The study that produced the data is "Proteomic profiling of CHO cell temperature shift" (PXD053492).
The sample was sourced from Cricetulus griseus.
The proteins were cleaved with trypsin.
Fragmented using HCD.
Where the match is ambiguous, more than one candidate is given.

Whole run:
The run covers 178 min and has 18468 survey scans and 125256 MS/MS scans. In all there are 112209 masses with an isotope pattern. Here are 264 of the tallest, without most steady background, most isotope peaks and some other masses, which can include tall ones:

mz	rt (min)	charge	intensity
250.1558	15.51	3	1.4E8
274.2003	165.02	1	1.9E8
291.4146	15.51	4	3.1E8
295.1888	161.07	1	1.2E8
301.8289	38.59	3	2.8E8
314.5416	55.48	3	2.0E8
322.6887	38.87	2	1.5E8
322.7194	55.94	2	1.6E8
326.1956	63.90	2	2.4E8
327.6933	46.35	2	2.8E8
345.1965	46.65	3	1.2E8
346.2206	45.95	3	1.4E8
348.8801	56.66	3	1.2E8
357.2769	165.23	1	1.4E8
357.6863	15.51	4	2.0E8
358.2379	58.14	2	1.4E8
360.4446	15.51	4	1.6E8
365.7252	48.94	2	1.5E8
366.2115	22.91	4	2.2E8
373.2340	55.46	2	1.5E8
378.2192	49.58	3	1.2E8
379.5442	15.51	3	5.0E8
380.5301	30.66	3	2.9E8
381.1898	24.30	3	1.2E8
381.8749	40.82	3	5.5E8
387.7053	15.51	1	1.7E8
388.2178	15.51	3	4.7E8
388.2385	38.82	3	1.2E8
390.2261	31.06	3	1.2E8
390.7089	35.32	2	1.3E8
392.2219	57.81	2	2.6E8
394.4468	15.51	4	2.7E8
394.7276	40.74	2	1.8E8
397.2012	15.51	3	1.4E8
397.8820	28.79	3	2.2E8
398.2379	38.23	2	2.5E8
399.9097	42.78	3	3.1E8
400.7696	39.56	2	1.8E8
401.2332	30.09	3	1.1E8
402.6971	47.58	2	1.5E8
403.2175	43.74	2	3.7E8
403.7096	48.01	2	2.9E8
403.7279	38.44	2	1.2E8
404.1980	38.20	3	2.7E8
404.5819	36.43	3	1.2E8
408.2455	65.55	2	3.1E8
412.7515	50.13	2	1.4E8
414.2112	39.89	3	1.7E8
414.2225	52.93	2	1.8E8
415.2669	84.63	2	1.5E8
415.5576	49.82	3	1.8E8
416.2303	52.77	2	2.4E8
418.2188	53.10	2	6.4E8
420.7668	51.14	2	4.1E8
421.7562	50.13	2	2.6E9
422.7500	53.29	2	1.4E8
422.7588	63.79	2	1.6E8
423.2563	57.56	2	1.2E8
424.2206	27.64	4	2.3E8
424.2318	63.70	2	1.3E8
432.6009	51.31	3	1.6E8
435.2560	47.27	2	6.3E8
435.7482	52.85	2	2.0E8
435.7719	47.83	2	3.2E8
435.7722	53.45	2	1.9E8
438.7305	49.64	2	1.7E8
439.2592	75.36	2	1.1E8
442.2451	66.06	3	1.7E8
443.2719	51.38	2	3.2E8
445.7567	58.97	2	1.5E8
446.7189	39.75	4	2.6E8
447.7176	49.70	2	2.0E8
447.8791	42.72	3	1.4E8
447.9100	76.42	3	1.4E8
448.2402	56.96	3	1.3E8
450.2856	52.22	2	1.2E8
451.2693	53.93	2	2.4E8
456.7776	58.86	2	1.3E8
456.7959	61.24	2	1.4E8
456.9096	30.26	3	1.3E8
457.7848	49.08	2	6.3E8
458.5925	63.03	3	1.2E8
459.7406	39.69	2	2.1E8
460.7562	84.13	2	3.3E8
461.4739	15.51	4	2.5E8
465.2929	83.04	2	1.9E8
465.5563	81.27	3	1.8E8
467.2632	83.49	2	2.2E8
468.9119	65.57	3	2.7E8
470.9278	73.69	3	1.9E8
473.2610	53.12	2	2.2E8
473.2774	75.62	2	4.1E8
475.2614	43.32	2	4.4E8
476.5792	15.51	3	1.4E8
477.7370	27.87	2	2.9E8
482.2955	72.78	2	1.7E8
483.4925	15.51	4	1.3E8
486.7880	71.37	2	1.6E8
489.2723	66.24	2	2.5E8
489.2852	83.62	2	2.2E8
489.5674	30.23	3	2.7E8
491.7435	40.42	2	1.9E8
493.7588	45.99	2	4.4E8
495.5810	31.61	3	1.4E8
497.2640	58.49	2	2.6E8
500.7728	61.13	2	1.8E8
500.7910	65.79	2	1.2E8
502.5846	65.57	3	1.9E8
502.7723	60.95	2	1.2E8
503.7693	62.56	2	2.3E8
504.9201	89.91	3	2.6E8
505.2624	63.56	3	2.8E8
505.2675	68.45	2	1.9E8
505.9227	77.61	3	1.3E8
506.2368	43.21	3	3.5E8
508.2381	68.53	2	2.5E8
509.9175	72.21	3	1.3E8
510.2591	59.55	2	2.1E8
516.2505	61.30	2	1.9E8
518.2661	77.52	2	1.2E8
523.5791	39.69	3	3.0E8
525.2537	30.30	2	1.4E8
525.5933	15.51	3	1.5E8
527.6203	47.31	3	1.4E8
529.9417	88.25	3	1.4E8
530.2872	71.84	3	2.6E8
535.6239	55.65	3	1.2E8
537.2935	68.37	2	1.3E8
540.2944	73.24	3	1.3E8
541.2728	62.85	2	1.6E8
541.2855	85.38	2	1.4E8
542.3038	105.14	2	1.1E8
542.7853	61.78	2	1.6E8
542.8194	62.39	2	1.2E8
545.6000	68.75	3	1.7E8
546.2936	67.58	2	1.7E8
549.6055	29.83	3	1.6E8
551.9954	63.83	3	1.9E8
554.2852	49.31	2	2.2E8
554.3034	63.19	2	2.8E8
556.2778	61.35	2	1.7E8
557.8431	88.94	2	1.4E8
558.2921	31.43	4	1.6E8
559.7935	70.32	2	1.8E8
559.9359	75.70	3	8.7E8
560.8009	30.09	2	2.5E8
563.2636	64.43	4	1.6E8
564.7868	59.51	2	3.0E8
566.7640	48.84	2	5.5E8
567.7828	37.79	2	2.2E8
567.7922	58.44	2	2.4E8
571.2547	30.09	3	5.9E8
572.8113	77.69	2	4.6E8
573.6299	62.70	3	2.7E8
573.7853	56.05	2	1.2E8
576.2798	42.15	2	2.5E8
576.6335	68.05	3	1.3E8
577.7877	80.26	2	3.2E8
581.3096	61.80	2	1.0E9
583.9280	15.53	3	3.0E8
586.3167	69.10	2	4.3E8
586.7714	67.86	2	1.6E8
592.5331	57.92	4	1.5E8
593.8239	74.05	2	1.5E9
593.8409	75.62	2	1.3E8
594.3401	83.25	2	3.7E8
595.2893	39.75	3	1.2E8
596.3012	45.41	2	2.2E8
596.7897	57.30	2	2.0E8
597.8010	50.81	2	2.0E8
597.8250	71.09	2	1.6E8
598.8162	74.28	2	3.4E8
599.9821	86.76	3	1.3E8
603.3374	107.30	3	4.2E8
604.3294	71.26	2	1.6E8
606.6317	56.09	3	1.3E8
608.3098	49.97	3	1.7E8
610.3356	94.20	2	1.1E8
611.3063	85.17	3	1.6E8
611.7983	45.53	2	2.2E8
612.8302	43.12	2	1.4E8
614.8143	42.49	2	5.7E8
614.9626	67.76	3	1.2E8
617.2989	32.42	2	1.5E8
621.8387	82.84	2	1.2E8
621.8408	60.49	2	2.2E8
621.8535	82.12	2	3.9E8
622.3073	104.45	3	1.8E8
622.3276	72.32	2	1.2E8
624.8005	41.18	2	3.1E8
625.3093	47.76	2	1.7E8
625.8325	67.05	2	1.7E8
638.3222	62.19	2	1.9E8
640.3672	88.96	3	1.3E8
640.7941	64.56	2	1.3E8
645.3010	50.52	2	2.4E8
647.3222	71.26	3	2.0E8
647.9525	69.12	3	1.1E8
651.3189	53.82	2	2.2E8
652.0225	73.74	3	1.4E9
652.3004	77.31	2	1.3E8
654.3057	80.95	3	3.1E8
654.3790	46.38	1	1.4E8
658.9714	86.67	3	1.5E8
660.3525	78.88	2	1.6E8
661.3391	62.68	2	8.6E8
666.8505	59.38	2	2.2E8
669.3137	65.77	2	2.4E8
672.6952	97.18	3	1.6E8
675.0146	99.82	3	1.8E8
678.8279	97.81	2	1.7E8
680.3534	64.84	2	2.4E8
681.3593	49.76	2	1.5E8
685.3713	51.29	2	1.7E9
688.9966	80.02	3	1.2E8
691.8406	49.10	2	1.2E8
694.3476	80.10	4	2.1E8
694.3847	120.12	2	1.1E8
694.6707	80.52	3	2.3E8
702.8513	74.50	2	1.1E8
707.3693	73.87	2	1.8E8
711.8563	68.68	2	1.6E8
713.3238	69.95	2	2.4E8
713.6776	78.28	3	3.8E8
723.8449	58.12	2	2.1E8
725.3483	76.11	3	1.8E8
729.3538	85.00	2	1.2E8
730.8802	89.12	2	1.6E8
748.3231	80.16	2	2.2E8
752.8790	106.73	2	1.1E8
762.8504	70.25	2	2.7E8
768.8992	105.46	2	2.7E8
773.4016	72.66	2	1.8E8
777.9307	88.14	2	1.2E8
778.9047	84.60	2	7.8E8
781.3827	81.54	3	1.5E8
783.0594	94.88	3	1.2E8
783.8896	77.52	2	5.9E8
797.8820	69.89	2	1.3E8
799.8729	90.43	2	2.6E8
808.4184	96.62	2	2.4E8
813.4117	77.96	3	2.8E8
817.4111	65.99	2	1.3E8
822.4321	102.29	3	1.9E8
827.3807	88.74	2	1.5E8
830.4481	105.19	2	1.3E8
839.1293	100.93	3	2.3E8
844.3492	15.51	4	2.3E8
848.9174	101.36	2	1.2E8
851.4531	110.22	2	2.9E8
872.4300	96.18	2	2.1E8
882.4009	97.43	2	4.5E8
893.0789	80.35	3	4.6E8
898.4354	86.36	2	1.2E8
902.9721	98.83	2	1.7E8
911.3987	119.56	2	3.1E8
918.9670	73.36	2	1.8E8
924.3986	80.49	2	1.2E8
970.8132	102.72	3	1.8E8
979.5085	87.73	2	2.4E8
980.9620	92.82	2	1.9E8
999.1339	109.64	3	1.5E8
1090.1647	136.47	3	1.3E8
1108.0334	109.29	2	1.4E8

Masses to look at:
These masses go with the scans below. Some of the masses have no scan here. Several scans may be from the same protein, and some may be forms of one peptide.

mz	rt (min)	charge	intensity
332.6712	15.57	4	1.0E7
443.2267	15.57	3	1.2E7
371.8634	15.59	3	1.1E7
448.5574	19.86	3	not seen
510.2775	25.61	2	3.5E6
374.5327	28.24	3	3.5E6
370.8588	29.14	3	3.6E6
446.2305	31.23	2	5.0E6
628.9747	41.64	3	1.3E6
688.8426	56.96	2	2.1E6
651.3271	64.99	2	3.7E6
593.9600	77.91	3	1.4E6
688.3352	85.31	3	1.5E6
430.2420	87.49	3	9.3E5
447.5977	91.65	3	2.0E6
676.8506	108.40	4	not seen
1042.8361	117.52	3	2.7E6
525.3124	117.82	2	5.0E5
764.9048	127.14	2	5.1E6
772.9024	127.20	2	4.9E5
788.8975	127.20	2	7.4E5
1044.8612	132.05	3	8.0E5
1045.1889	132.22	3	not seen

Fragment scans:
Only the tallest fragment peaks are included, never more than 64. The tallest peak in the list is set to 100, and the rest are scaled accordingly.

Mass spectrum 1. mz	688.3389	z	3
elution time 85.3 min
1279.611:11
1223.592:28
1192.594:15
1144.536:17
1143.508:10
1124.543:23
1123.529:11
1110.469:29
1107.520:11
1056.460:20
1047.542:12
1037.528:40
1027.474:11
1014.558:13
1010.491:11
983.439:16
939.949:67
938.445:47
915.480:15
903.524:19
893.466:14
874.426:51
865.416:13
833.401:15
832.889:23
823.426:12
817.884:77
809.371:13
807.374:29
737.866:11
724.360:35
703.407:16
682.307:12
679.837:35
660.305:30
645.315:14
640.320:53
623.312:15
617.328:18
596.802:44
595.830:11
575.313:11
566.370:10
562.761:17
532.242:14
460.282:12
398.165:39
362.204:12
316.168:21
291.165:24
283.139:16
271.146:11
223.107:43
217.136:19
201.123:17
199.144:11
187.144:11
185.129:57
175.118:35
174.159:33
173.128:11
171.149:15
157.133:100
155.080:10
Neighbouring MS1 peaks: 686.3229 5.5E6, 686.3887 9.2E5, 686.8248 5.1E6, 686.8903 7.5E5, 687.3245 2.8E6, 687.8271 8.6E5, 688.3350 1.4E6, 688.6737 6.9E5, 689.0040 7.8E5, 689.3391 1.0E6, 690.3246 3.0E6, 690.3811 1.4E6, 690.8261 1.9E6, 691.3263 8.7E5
Peptide: ALMLC(+57.02)GGHSVVDVTNFAGSK
Match confidence: almost certain
Competing matches: none
Peak labels: 157.133 -> a2 | 185.129 -> b2 | 291.165 -> y3 | 316.168 -> b3 | 362.204 -> y4 | 623.312 -> y6 | 724.360 -> y7 | 737.866 -> y15++ | 809.371 -> y16-NH3++ | 817.884 -> y16++ | 823.426 -> y8 | 865.416 -> y17-H2O++ | 874.426 -> y17++ | 938.445 -> y9 | 939.949 -> y18++ | 1037.528 -> y10

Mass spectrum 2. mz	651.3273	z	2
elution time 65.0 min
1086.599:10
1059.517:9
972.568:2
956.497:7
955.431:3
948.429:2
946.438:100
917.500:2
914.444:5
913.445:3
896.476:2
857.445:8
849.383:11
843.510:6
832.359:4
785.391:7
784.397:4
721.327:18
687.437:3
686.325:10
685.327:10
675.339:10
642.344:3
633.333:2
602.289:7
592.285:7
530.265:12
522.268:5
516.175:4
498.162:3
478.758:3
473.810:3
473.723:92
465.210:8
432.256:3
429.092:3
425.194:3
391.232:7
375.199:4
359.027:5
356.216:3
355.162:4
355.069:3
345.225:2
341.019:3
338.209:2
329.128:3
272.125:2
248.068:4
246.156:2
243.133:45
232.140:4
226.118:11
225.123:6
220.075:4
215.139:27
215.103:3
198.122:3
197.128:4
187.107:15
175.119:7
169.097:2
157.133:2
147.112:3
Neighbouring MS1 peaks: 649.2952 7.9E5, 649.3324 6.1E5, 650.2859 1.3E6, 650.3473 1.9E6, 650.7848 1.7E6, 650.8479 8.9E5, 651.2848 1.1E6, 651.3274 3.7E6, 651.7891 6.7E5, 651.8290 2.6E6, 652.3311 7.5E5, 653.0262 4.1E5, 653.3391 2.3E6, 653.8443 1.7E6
Peptide: ELLPQEC(+57.02)SIGR
Match confidence: almost certain
Competing matches: none
Peak labels: 175.119 -> y1 | 198.122 -> internal PQ-CO | 215.139 -> a2 | 220.075 -> internal C(+57.02)S-CO | 225.123 -> b2-H2O | 226.118 -> internal PQ | 232.140 -> y2 | 243.133 -> b2 | 248.068 -> internal C(+57.02)S | 338.209 -> b3-H2O | 345.225 -> y3 | 355.162 -> internal PQE | 356.216 -> b3 | 425.194 -> y7++ | 432.256 -> y4 | 465.210 -> y8-NH3++ | 473.723 -> y8++ | 530.265 -> y9++ | 592.285 -> y5 | 721.327 -> y6 | 832.359 -> y7-NH3 | 849.383 -> y7 | 946.438 -> y8 | 1059.517 -> y9

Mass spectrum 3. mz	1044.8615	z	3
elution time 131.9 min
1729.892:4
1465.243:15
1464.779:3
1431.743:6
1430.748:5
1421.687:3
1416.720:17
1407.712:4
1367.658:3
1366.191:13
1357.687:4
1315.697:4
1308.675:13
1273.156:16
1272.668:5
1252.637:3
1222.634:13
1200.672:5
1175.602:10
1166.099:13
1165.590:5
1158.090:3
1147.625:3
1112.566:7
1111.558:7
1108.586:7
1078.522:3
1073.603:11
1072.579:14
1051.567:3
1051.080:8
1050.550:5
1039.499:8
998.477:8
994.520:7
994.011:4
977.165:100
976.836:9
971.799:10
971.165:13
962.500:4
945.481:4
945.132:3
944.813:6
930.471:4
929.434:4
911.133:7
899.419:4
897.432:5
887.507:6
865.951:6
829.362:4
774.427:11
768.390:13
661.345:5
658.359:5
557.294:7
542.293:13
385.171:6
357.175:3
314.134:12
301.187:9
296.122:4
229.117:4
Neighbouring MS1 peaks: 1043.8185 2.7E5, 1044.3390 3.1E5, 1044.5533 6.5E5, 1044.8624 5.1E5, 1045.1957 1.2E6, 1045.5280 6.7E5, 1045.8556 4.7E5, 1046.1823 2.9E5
Peptide: GFPTDATLDDIKEWLDDKGQILNIQMR
Match confidence: highly likely
Competing matches: none
Peak labels: 658.359 -> y11++ | 661.345 -> y5 | 774.427 -> y6 | 887.507 -> y7 | 994.011 -> y16++ | 994.520 -> y16++ M+1 | 1050.550 -> y17++ | 1072.579 -> y9 | 1165.590 -> y19++ | 1166.099 -> y19++ M+1 | 1200.672 -> y10 | 1272.668 -> y21++ | 1315.697 -> y11 | 1407.712 -> y24-NH3++ | 1430.748 -> y12 | 1431.743 -> y12 M+1 | 1729.892 -> y14

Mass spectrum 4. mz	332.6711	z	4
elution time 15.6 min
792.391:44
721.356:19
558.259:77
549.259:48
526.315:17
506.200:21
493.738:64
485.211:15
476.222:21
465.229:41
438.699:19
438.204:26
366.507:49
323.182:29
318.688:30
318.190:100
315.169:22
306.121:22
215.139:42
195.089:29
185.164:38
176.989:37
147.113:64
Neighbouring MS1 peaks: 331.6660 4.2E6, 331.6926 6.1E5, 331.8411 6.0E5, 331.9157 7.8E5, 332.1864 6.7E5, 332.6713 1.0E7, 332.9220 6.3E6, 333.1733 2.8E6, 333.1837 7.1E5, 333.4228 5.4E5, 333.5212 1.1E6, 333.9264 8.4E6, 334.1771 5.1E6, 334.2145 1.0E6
Peptide: VLEGHAEKDAMK
Match confidence: almost certain
Competing matches: none
Peak labels: 147.113 -> y1 | 185.164 -> a2 | 195.089 -> internal GH | 465.229 -> y8++ | 493.738 -> y9++ | 549.259 -> y10-H2O++ | 558.259 -> y10++ | 721.356 -> y6 | 792.391 -> y7

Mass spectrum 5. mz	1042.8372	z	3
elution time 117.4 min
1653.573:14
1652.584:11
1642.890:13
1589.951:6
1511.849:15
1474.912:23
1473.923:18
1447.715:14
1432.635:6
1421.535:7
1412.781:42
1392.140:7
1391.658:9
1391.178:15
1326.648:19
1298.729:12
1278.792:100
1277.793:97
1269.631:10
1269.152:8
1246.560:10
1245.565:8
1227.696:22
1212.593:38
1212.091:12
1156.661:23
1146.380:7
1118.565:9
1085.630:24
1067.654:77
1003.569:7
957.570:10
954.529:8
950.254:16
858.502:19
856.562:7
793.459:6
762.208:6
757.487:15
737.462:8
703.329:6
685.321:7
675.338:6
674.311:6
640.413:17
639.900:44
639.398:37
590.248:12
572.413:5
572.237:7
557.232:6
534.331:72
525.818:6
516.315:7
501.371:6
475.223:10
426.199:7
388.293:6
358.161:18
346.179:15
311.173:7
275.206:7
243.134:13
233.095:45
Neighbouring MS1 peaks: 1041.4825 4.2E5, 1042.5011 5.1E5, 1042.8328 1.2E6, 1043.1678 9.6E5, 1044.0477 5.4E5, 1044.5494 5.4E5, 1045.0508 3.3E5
Peptide: TMLEDLGMDDEGDDDPVPLPNVNAAILKK via the M+1 peak
Match confidence: less likely
Competing matches: none
Peak labels: 233.095 -> b2 | 243.134 -> internal LE | 275.206 -> y2 | 311.173 -> internal PNV | 346.179 -> b3 | 358.161 -> internal LED | 388.293 -> y3 | 475.223 -> b4 | 501.371 -> y4 | 525.818 -> y10-NH3++ | 534.331 -> y10++ | 572.237 -> b5-H2O | 572.413 -> y5 | 590.248 -> b5 | 639.398 -> y12++ | 639.900 -> y12++ M+1 | 675.338 -> a6 | 685.321 -> b6-H2O | 703.329 -> b6 | 737.462 -> y14++ | 757.487 -> y7 | 856.562 -> y8 | 1067.654 -> y10 | 1212.091 -> y23++ | 1212.593 -> y23++ M+1 | 1277.793 -> y12 | 1278.792 -> y12 M+1 | 1473.923 -> y14 | 1652.584 -> b15

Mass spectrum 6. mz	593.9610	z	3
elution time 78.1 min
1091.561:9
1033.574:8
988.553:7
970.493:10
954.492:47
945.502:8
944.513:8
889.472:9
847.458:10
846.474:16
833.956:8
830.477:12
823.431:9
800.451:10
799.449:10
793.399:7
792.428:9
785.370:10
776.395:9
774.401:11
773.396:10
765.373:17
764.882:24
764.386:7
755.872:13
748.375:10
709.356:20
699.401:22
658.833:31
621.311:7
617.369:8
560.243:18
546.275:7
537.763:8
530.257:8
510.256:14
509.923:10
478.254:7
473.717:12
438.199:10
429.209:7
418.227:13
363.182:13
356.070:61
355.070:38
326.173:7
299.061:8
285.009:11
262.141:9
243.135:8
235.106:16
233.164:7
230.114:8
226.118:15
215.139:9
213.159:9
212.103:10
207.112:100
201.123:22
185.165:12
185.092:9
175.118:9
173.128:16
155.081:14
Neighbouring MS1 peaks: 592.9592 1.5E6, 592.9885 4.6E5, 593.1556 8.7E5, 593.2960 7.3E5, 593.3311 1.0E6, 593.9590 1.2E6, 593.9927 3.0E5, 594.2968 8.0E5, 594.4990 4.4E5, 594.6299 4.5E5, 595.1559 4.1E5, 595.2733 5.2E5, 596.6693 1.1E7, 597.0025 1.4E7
Peptide: SFQTPQHPSFLFTDK
Match confidence: almost certain
Competing matches: none
Peak labels: 207.112 -> a2 | 235.106 -> b2 | 262.141 -> y2 | 363.182 -> y3 | 510.256 -> y4 | 537.763 -> y9-NH3++ | 546.275 -> y9++ | 658.833 -> y11++ | 709.356 -> b12++ | 764.386 -> y13-H2O++ | 764.882 -> y13-NH3++ | 773.396 -> y13++ | 954.492 -> y8 | 1091.561 -> y9

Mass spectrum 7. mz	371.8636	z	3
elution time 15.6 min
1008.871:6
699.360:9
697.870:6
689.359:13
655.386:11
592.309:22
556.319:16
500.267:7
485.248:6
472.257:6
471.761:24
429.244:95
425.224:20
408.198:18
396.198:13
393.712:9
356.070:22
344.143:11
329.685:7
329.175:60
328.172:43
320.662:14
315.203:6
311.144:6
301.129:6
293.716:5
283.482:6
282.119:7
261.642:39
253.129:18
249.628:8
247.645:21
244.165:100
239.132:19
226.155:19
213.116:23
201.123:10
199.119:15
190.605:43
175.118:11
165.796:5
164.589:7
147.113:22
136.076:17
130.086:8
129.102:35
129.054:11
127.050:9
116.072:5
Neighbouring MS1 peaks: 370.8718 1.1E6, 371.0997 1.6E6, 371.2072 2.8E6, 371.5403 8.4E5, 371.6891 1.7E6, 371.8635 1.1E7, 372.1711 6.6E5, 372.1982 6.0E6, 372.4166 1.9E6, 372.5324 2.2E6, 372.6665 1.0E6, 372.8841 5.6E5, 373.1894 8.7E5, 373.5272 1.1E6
Peptide: GNRPPYGGAPK
Match confidence: almost certain
Competing matches: none
Peak labels: 129.102 -> y1-H2O | 130.086 -> y1-NH3 | 136.076 -> imm(Y) | 147.113 -> y1 | 164.589 -> b3++ | 213.116 -> b4++ | 226.155 -> y2-H2O | 244.165 -> y2 | 253.129 -> b5-NH3++ | 261.642 -> b5++ | 311.144 -> b3-NH3 | 315.203 -> y3 | 328.172 -> b3 | 393.712 -> y8++ | 408.198 -> b4-NH3 | 425.224 -> b4 | 429.244 -> y5 | 471.761 -> y9++ | 592.309 -> y6 | 689.359 -> y7

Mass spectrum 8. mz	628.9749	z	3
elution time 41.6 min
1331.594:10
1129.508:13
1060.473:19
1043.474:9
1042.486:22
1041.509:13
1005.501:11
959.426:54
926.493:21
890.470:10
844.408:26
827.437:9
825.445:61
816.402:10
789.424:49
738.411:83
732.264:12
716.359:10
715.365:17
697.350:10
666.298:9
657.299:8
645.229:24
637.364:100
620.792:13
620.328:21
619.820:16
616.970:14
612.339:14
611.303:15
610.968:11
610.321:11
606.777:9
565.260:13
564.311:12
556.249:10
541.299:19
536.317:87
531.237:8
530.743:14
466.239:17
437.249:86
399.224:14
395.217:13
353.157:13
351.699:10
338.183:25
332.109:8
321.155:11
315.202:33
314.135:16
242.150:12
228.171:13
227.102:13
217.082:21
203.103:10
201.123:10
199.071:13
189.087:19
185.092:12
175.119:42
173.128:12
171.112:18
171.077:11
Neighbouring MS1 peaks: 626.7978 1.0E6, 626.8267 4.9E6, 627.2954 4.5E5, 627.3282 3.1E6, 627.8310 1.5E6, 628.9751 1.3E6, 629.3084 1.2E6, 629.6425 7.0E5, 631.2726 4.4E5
Peptide: KVSPESSEDTSTTVVYR
Match confidence: almost certain
Competing matches: none
Peak labels: 171.077 -> internal TS-H2O | 173.128 -> internal TV-CO | 175.119 -> y1 | 185.092 -> internal SP | 189.087 -> internal TS | 199.071 -> internal ES-H2O | 201.123 -> internal TV | 203.103 -> internal TT | 217.082 -> internal ES | 227.102 -> internal PE | 228.171 -> b2 | 314.135 -> internal SPE | 315.202 -> b3 | 321.155 -> y2-NH3 | 332.109 -> internal SED | 338.183 -> y2 | 437.249 -> y3 | 530.743 -> b10++ | 536.317 -> y4 | 541.299 -> b5 | 565.260 -> b11-H2O++ | 610.321 -> b6-H2O | 611.303 -> b6-NH3 | 620.792 -> y11-NH3++ | 637.364 -> y5 | 666.298 -> b13-H2O++ | 697.350 -> b7-H2O | 715.365 -> b7 | 738.411 -> y6 | 825.445 -> y7 | 844.408 -> b8 | 926.493 -> y8 | 959.426 -> b9 | 1041.509 -> y9 | 1060.473 -> b10 | 1129.508 -> b11-H2O | 1331.594 -> b13-H2O

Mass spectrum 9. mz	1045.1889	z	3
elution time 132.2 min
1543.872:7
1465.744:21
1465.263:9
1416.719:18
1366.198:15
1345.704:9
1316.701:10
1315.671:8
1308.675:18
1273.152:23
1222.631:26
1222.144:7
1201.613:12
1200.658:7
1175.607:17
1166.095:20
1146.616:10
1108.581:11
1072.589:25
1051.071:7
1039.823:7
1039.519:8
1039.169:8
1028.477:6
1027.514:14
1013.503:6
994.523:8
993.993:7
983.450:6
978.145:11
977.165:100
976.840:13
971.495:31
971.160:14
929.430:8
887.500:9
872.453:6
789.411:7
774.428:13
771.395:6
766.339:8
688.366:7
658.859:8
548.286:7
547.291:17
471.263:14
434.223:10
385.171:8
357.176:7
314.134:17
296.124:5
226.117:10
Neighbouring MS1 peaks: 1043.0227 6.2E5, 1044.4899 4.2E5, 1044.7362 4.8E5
Relative to scan 3, the neutral mass is about 0.98 Da heavier. Shared peaks include that scan's y6 and y7. Moved by the same mass, divided by the ion's charge: that scan's y11 to 1316.701, y11++ to 658.859, y16++ to 994.523, y19++ to 1166.095, y21++ to 1273.152.
Peptide: GFPTDATLDDIKEWLDDKGQ(+0.98)ILNIQMR
Match confidence: about even
Competing matches: GFPTDATLDDIKEWLDDKGQILN(+0.98)IQMR [less likely]
The peaks do not settle the modification site.
Peak labels (first sequence): 434.223 -> y3 | 658.859 -> y11++ | 774.428 -> y6 | 887.500 -> y7 | 977.165 -> y25+++ | 994.523 -> y16++ | 1039.519 -> parent-NH3+++ | 1051.071 -> y17++ | 1108.581 -> y18++ | 1166.095 -> y19++ | 1222.631 -> y20++ | 1273.152 -> y21++ | 1308.675 -> y22++ | 1316.701 -> y11 | 1366.198 -> y23++ | 1416.719 -> y24++ | 1465.263 -> y25++

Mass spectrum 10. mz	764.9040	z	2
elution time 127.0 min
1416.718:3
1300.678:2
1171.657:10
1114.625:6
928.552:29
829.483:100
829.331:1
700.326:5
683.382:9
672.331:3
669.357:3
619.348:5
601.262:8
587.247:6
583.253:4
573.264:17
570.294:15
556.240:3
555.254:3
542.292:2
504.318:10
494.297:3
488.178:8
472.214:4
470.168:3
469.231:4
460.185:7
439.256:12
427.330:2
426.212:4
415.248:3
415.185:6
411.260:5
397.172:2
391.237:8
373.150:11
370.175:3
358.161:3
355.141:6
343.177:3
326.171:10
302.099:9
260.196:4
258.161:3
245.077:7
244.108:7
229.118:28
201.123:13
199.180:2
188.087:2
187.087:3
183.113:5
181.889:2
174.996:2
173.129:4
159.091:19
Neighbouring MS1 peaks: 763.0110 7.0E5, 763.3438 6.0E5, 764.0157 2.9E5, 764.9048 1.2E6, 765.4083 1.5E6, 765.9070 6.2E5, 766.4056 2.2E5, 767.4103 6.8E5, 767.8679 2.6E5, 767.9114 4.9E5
Peptide: LDEGWVPLDIMIK
Match confidence: almost certain
Competing matches: none
Peak labels: 159.091 -> imm(W) | 201.123 -> a2 | 229.118 -> b2 | 244.108 -> internal GW | 245.077 -> internal DE | 260.196 -> y2 | 302.099 -> internal DEG | 326.171 -> internal PLD | 343.177 -> internal GWV | 355.141 -> internal EGW-H2O | 358.161 -> b3 | 373.150 -> internal EGW | 391.237 -> y3 | 397.172 -> b4-H2O | 415.185 -> b4 | 415.248 -> y7++ | 439.256 -> internal PLDI | 488.178 -> internal DEGW | 504.318 -> y4 | 570.294 -> internal PLDIM | 573.264 -> a5 | 583.253 -> b5-H2O | 601.262 -> b5 | 619.348 -> y5 | 672.331 -> a6 | 683.382 -> internal PLDIMI | 700.326 -> b6 | 829.483 -> y7 | 928.552 -> y8 | 1114.625 -> y9 | 1171.657 -> y10 | 1300.678 -> y11

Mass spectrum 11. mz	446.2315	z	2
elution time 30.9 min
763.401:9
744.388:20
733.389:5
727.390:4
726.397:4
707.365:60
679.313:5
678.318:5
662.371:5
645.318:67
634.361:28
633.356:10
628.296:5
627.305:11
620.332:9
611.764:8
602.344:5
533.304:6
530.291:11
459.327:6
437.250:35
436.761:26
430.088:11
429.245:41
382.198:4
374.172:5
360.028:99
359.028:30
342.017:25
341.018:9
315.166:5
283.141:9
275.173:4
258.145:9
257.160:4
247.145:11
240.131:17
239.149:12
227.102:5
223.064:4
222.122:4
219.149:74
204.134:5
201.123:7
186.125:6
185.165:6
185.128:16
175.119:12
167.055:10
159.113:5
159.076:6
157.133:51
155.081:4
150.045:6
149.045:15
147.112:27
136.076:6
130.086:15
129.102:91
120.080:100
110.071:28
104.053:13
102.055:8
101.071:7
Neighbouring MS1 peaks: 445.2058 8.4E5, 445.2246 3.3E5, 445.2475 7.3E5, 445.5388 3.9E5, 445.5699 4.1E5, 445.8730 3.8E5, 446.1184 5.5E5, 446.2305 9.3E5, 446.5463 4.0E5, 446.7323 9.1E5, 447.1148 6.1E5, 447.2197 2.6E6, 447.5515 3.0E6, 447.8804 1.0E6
Peptide: FVDTPGQK
Match confidence: almost certain
Competing matches: none
Peak labels: 101.071 -> imm(Q) | 120.080 -> imm(F) | 129.102 -> y1-H2O | 130.086 -> y1-NH3 | 147.112 -> y1 | 219.149 -> a2 | 247.145 -> b2 | 257.160 -> y2-H2O | 258.145 -> y2-NH3 | 275.173 -> y2 | 283.141 -> internal PGQ | 315.166 -> y3-NH3 | 429.245 -> y4 | 530.291 -> y5 | 627.305 -> y6-H2O | 628.296 -> y6-NH3 | 645.318 -> y6 | 744.388 -> y7

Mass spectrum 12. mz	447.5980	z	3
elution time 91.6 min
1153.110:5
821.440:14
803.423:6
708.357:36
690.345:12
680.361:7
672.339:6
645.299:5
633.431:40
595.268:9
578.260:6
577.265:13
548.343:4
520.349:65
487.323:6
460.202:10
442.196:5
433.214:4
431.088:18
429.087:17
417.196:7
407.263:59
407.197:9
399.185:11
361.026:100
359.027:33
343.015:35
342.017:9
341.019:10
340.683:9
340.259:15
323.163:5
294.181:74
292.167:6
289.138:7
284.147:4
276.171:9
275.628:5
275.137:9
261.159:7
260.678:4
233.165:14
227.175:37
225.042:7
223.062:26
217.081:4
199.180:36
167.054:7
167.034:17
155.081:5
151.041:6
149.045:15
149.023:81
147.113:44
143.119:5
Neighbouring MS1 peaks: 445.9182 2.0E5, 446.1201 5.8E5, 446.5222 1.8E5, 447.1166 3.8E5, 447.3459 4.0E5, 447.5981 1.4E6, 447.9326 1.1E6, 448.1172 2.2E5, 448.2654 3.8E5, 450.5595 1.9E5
Peptide: YKDTSLLILFK
Match confidence: almost certain
Competing matches: none
Peak labels: 147.113 -> y1 | 260.678 -> y4++ | 275.137 -> b2-NH3 | 276.171 -> y2-H2O | 289.138 -> b5-H2O++ | 292.167 -> b2 | 294.181 -> y2 | 340.259 -> internal LLI | 407.197 -> b3 | 407.263 -> y3 | 417.196 -> internal DTSL | 520.349 -> y4 | 577.265 -> b5-H2O | 595.268 -> b5 | 633.431 -> y5 | 680.361 -> a6 | 690.345 -> b6-H2O | 708.357 -> b6 | 803.423 -> b7-H2O | 821.440 -> b7

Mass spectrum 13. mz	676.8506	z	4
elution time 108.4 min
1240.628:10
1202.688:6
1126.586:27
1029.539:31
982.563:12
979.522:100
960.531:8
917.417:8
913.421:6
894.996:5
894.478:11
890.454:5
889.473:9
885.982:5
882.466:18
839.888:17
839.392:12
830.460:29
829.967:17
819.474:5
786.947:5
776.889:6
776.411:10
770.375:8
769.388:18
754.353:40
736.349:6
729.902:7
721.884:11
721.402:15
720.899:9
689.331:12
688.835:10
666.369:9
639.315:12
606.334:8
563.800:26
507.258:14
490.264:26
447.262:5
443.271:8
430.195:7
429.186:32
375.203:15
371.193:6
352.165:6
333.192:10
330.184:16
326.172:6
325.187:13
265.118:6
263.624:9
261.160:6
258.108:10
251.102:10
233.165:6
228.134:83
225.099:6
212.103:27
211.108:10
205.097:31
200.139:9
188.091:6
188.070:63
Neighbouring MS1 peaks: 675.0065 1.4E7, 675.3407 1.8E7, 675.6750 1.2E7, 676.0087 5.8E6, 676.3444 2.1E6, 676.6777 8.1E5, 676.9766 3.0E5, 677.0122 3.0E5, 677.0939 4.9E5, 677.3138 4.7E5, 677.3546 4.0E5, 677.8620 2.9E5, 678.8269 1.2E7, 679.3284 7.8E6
Peptide: HSFGPLDYESLQQELALKDTVWK
Match confidence: highly likely
Competing matches: none
Peak labels: 225.099 -> b2 | 263.624 -> b5++ | 326.172 -> internal PLD | 333.192 -> y2 | 371.193 -> internal QEL | 429.186 -> b4 | 639.315 -> b6 | 720.899 -> y12-H2O++ | 721.402 -> y12-NH3++ | 729.902 -> y12++ | 736.349 -> b7-H2O | 754.353 -> b7 | 829.967 -> y14++ | 885.982 -> y15-NH3++ | 894.478 -> y15++ | 917.417 -> b8 | 1202.688 -> y10 | 1240.628 -> y21++

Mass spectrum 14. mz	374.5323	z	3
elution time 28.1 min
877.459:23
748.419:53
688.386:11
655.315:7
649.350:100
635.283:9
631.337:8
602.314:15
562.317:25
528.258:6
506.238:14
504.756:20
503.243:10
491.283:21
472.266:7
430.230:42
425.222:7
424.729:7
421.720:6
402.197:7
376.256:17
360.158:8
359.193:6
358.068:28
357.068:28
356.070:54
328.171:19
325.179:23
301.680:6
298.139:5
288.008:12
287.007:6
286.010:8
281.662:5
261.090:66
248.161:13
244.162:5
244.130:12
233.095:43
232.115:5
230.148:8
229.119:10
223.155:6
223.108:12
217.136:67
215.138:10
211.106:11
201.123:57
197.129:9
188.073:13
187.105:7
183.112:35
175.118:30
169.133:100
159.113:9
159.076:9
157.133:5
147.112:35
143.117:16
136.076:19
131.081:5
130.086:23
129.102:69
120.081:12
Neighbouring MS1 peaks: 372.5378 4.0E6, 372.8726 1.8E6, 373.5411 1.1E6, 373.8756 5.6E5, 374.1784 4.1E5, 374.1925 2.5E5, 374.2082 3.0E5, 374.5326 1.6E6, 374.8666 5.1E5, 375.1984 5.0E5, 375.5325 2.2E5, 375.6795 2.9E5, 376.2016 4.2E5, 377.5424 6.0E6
Peptide: LMEVSADKTK
Match confidence: almost certain
Competing matches: none
Peak labels: 129.102 -> y1-H2O | 130.086 -> y1-NH3 | 147.112 -> y1 | 217.136 -> a2 | 230.148 -> y2-H2O | 248.161 -> y2 | 281.662 -> y5++ | 325.179 -> y6++ | 360.158 -> internal MEV | 376.256 -> y3 | 402.197 -> internal SADK | 430.230 -> y8-H2O++ | 491.283 -> y4 | 504.756 -> y9++ | 562.317 -> y5 | 631.337 -> y6-H2O | 649.350 -> y6 | 748.419 -> y7 | 877.459 -> y8

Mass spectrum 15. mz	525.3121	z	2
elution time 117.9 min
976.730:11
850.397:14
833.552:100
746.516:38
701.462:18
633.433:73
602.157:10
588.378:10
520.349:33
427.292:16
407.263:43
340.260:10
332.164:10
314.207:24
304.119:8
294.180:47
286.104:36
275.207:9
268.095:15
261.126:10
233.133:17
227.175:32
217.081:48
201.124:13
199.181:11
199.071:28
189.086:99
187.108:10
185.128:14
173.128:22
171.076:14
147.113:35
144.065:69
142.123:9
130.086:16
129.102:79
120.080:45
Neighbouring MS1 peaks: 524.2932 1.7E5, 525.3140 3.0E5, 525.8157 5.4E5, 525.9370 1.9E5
Relative to scan 12, the neutral mass is about 291.16 Da lighter. Shared peaks include scan 12's y1, y2, y3, y4 and y5.
Peptide: DTSLLILFK
Match confidence: almost certain
Competing matches: none
Peak labels: 120.080 -> imm(F) | 129.102 -> y1-H2O | 130.086 -> y1-NH3 | 147.113 -> y1 | 173.128 -> internal SL-CO | 189.086 -> a2 | 199.071 -> b2-H2O | 199.181 -> internal LL-CO | 201.124 -> internal SL | 217.081 -> b2 | 227.175 -> internal LL | 286.104 -> b3-H2O | 294.180 -> y2 | 304.119 -> b3 | 314.207 -> internal SLL | 340.260 -> internal LLI | 407.263 -> y3 | 427.292 -> internal SLLI | 520.349 -> y4 | 633.433 -> y5 | 746.516 -> y6 | 833.552 -> y7

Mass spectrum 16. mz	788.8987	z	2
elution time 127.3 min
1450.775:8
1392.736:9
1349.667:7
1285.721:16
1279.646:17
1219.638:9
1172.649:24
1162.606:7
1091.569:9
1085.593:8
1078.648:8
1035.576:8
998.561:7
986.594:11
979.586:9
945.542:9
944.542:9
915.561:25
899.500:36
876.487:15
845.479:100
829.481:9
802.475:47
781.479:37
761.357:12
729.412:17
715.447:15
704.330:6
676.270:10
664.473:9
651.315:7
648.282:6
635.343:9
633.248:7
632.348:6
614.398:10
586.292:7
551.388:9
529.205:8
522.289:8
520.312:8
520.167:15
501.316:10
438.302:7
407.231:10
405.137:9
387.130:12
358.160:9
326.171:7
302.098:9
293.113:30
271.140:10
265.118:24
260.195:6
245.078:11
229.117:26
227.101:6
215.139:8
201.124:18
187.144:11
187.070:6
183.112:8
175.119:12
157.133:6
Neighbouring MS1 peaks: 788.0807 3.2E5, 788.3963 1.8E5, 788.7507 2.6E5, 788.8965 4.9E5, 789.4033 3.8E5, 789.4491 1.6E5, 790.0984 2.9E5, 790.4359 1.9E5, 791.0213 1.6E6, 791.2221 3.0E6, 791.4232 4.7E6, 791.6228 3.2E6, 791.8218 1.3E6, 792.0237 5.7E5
Compared with scan 10, this peptide measures about 47.99 Da heavier. Recurring here: scan 10's b2, b3 and y2. Moved by the same mass: that scan's y9 to 1162.606, y10 to 1219.638.
Peptide: LDEGW(+31.99)VPLDIM(+15.99)IK
Match confidence: highly likely
Competing matches: none
Peak labels: 201.124 -> a2 | 229.117 -> b2 | 260.195 -> y2 | 302.098 -> internal DEG | 326.171 -> internal PLD | 358.160 -> b3 | 387.130 -> internal EGW(+31.99)-H2O | 405.137 -> internal EGW(+31.99) | 407.231 -> y3 | 520.167 -> internal DEGW(+31.99) | 520.312 -> y4 | 586.292 -> internal PLDIM(+15.99) | 633.248 -> b5 | 635.343 -> y5 | 781.479 -> y7-CH4SO | 845.479 -> y7 | 944.542 -> y8 | 945.542 -> y8 M+1 | 1162.606 -> y9 | 1219.638 -> y10

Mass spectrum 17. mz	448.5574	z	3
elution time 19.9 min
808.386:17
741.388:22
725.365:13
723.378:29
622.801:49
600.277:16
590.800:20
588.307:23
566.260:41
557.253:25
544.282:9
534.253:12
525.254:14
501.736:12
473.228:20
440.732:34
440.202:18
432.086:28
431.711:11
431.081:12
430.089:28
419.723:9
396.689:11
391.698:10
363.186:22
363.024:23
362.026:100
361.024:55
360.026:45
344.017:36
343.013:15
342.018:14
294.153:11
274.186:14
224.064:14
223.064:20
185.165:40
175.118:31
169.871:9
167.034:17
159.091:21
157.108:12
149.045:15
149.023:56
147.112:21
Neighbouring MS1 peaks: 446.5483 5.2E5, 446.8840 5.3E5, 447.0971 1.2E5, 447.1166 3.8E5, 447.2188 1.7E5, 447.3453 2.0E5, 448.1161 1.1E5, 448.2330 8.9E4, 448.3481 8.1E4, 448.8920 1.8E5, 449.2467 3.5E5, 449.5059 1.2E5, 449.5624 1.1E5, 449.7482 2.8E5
Compared with scan 4, this peptide measures about 16.00 Da heavier. Recurring here: scan 4's y1. Moved by the same mass, divided by the ion's charge: that scan's y7 to 808.386, y8++ to 473.228, y9++ to 501.736, y10++ to 566.260.
Peptide: VLEGHAEKDAM(+15.99)K
Match confidence: almost certain
Competing matches: none
Peak labels: 147.112 -> y1 | 185.165 -> a2 | 294.153 -> y2 | 473.228 -> y8++ | 501.736 -> y9++ | 557.253 -> y10-H2O++ | 566.260 -> y10++ | 590.800 -> y11-CH4SO++ | 622.801 -> y11++ | 808.386 -> y7

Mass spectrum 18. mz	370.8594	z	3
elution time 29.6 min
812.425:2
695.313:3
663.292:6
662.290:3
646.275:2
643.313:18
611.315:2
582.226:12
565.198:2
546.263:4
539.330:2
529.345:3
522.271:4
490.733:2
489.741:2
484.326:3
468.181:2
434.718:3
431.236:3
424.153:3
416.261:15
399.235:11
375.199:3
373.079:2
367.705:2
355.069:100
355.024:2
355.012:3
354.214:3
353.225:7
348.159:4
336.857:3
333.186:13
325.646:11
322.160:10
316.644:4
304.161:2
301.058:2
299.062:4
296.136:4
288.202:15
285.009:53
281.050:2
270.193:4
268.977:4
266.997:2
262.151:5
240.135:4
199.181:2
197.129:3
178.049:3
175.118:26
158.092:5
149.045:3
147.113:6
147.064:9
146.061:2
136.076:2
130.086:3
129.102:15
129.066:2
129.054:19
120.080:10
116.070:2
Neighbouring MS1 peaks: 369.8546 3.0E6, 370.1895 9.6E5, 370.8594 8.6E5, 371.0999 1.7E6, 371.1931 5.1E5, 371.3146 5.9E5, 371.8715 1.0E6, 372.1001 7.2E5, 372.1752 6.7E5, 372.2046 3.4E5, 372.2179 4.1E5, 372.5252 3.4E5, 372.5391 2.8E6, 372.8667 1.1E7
Peptide: SAHN(+0.98)GNLQLR
Match confidence: highly likely
Competing matches: none
Peak labels: 158.092 -> y1-NH3 | 175.118 -> y1 | 270.193 -> y2-H2O | 288.202 -> y2 | 296.136 -> b3 | 348.159 -> b7++ | 399.235 -> y3-NH3 | 416.261 -> y3 | 424.153 -> internal HN(+0.98)GN | 468.181 -> b5 | 529.345 -> y4 | 565.198 -> b6-NH3 | 582.226 -> b6 | 695.313 -> b7

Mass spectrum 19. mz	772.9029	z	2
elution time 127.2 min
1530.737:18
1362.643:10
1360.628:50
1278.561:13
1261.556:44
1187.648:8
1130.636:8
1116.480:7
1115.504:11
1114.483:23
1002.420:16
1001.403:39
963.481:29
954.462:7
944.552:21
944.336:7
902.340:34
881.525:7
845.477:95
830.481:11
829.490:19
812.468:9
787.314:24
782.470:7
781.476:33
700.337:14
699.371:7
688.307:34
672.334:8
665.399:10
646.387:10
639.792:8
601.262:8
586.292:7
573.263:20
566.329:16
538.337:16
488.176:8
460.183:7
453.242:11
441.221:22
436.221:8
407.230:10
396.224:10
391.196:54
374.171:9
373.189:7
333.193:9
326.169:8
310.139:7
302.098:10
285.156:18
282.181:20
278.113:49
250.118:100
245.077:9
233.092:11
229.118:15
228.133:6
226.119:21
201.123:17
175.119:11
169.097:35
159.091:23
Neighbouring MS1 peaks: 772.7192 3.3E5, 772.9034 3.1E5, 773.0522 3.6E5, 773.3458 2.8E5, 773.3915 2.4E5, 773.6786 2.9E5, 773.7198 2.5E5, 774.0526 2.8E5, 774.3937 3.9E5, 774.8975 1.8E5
Against scan 10, this peptide measures about 16.00 Da heavier. The peaks in common include scan 10's b2, b5 and b6. Shifted by that mass: that scan's y3 to 407.230, y7 to 845.477, y8 to 944.552, y9 to 1130.636, y10 to 1187.648.
Peptide: LDEGWVPLDIM(+15.99)IK
Match confidence: almost certain
Competing matches: none
Peak labels: 159.091 -> imm(W) | 201.123 -> a2 | 229.118 -> b2 | 407.230 -> y3 | 573.263 -> a5 | 601.262 -> b5 | 672.334 -> a6 | 700.337 -> b6 | 845.477 -> y7 | 944.552 -> y8 | 1130.636 -> y9 | 1187.648 -> y10
Probable co-eluting peptide: NYLPAINGIVFLVDC(+57.02)ADHER/3 at m/z 772.72, with 175.119 -> y1 | 278.113 -> b2 | 391.196 -> b3 | 441.221 -> y3 | 787.314 -> y6 | 902.340 -> y7 | 1261.556 -> y10 | 1360.628 -> y11 | 1530.737 -> y13

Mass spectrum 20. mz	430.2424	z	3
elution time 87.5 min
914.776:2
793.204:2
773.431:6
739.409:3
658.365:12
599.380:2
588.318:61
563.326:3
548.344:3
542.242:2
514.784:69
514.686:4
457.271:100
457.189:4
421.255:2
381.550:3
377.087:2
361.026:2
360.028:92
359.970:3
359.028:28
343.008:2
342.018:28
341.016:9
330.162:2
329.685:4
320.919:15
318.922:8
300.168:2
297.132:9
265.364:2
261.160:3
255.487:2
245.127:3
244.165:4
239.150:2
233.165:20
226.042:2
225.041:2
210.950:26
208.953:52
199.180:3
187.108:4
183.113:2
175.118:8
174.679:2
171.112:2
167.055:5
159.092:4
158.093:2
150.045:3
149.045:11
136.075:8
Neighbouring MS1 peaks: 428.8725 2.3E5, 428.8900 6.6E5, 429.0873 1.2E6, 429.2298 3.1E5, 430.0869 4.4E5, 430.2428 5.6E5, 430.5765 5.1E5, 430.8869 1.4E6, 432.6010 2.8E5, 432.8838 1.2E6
Peptide: LFDVRPIWSR
Match confidence: almost certain
Competing matches: none
Peak labels: 158.093 -> y1-NH3 | 159.092 -> imm(W) | 175.118 -> y1 | 233.165 -> a2 | 245.127 -> y2-NH3 | 261.160 -> b2 | 300.168 -> internal IW | 329.685 -> y5++ | 457.271 -> y7++ | 514.784 -> y8++ | 588.318 -> y9++ | 658.365 -> y5

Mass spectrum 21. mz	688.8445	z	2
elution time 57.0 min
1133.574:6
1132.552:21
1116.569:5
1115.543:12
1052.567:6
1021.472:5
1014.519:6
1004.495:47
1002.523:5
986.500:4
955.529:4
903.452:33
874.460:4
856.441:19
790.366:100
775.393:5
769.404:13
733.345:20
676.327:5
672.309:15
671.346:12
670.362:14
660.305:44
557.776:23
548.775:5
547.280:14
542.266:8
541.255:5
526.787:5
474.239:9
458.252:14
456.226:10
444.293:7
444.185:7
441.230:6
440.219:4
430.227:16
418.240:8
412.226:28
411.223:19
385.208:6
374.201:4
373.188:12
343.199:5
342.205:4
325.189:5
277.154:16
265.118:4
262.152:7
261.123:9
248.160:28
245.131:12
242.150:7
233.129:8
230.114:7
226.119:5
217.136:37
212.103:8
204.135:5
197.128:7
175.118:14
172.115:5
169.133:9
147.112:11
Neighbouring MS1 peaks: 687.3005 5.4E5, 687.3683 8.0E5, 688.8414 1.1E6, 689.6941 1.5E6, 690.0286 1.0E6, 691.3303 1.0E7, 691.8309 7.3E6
Peptide: MLQTLGGEEGVSR
Match confidence: almost certain
Competing matches: none
Peak labels: 175.118 -> y1 | 212.103 -> internal QT-H2O | 217.136 -> a2 | 230.114 -> internal QT | 242.150 -> internal LQ | 245.131 -> b2 | 262.152 -> y2 | 325.189 -> internal LQT-H2O | 343.199 -> internal LQT | 373.188 -> b3 | 418.240 -> y4 | 456.226 -> b4-H2O | 474.239 -> b4 | 547.280 -> y5 | 557.776 -> y11-H2O++ | 676.327 -> y6 | 733.345 -> y7 | 790.366 -> y8 | 903.452 -> y9 | 986.500 -> y10-H2O | 1004.495 -> y10 | 1115.543 -> b11 | 1132.552 -> y11
Probable co-eluting peptide: EKLSQVNGGTPVSPIEPEGK/3 at m/z 689.36, with 147.112 -> y1 | 204.135 -> y2 | 430.227 -> y4 | 769.404 -> y7 | 856.441 -> y8 | 1014.519 -> b10

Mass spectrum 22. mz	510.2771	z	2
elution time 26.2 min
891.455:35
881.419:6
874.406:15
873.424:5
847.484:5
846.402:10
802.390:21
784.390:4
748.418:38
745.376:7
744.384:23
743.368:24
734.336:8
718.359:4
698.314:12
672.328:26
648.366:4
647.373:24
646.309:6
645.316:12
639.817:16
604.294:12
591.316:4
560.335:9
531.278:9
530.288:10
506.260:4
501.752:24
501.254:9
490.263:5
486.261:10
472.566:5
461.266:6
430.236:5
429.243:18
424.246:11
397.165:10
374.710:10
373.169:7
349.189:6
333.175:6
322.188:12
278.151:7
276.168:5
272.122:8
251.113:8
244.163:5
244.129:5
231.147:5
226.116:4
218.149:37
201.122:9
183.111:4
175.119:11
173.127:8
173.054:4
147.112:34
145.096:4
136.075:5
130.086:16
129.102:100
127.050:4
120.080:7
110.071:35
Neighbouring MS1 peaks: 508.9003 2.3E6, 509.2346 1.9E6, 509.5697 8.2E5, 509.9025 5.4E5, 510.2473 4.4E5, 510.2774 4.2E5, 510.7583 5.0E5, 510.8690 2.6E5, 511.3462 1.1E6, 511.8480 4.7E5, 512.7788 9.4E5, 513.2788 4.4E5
Against scan 11, the neutral mass is about 128.09 Da heavier. Recurring here: that scan's y1, y4, y5, y6 and y7.
Peptide: KFVDTPGQK
Match confidence: almost certain
Competing matches: none
Peak labels: 120.080 -> imm(F) | 129.102 -> y1-H2O | 130.086 -> y1-NH3 | 147.112 -> y1 | 276.168 -> b2 | 429.243 -> y4 | 490.263 -> b4 | 530.288 -> y5 | 591.316 -> b5 | 645.316 -> y6 | 744.384 -> y7 | 745.376 -> b7 | 891.455 -> y8

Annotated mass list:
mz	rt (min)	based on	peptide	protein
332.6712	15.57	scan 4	VLEGHAEKDAMK	Ssb
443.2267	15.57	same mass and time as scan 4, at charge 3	VLEGHAEKDAMK	Ssb
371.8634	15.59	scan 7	GNRPPYGGAPK	Ssb
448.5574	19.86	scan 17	VLEGHAEKDAM(+15.99)K	Ssb
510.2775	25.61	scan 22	KFVDTPGQK	Ssb
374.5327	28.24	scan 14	LMEVSADKTK	Ssb
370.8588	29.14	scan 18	SAHN(+0.98)GNLQLR	Ssb
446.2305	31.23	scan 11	FVDTPGQK	Ssb
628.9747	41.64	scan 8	KVSPESSEDTSTTVVYR	glutaminase (A0A8C2M5D0)
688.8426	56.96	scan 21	MLQTLGGEEGVSR	Gtf3c5
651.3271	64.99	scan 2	ELLPQEC(+57.02)SIGR	FTSJ1
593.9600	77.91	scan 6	SFQTPQHPSFLFTDK	Lgals3bp
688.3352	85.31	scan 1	ALMLC(+57.02)GGHSVVDVTNFAGSK	Lgals3bp
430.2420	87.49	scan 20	LFDVRPIWSR	Gtf3c5
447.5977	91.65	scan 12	YKDTSLLILFK	Ssb
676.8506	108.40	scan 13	HSFGPLDYESLQQELALKDTVWK	glutaminase (A0A8C2M5D0)
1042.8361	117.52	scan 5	TMLEDLGMDDEGDDDPVPLPNVNAAILKK via the M+1 peak (only a guess)	Skp1, if the peptide is right
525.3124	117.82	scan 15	DTSLLILFK	Ssb
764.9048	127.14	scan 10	LDEGWVPLDIMIK	Ssb
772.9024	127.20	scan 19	LDEGWVPLDIM(+15.99)IK	Ssb
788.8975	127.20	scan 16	LDEGW(+31.99)VPLDIM(+15.99)IK	Ssb
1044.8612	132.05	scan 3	GFPTDATLDDIKEWLDDKGQILNIQMR	Ssb
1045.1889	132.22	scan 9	GFPTDATLDDIKEWLDDKGQ(+0.98)ILNIQMR (uncertain)	Ssb, if the peptide is right

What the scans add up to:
- Scans 1 and 6: 2 peptides of Galectin-3-binding protein (Lgals3bp, G3H3E4). These scans cover residues 449-463 and 511-530 of its 574 residues.
- Scans 3, 4, 7, 10, 11, 12, 14, 15, 16, 17, 18, 19 and 22: 10 peptides of Lupus La protein homolog (Ssb, G3GU92). These scans cover residues 42-54, 79-88, 117-143, 166-185, 287-296, 304-315 and 346-356 of its 407 residues. Scan 9 may belong here too.
- Scans 8 and 13: 2 peptides of glutaminase (A0A8C2M5D0). These scans cover residues 541-580 of its 588 residues.
- Scans 20 and 21: 2 peptides of General transcription factor 3C polypeptide 5 isoform X5 (Gtf3c5, A0A9J7JMF5). These scans cover residues 39-51 and 278-287 of its 539 residues.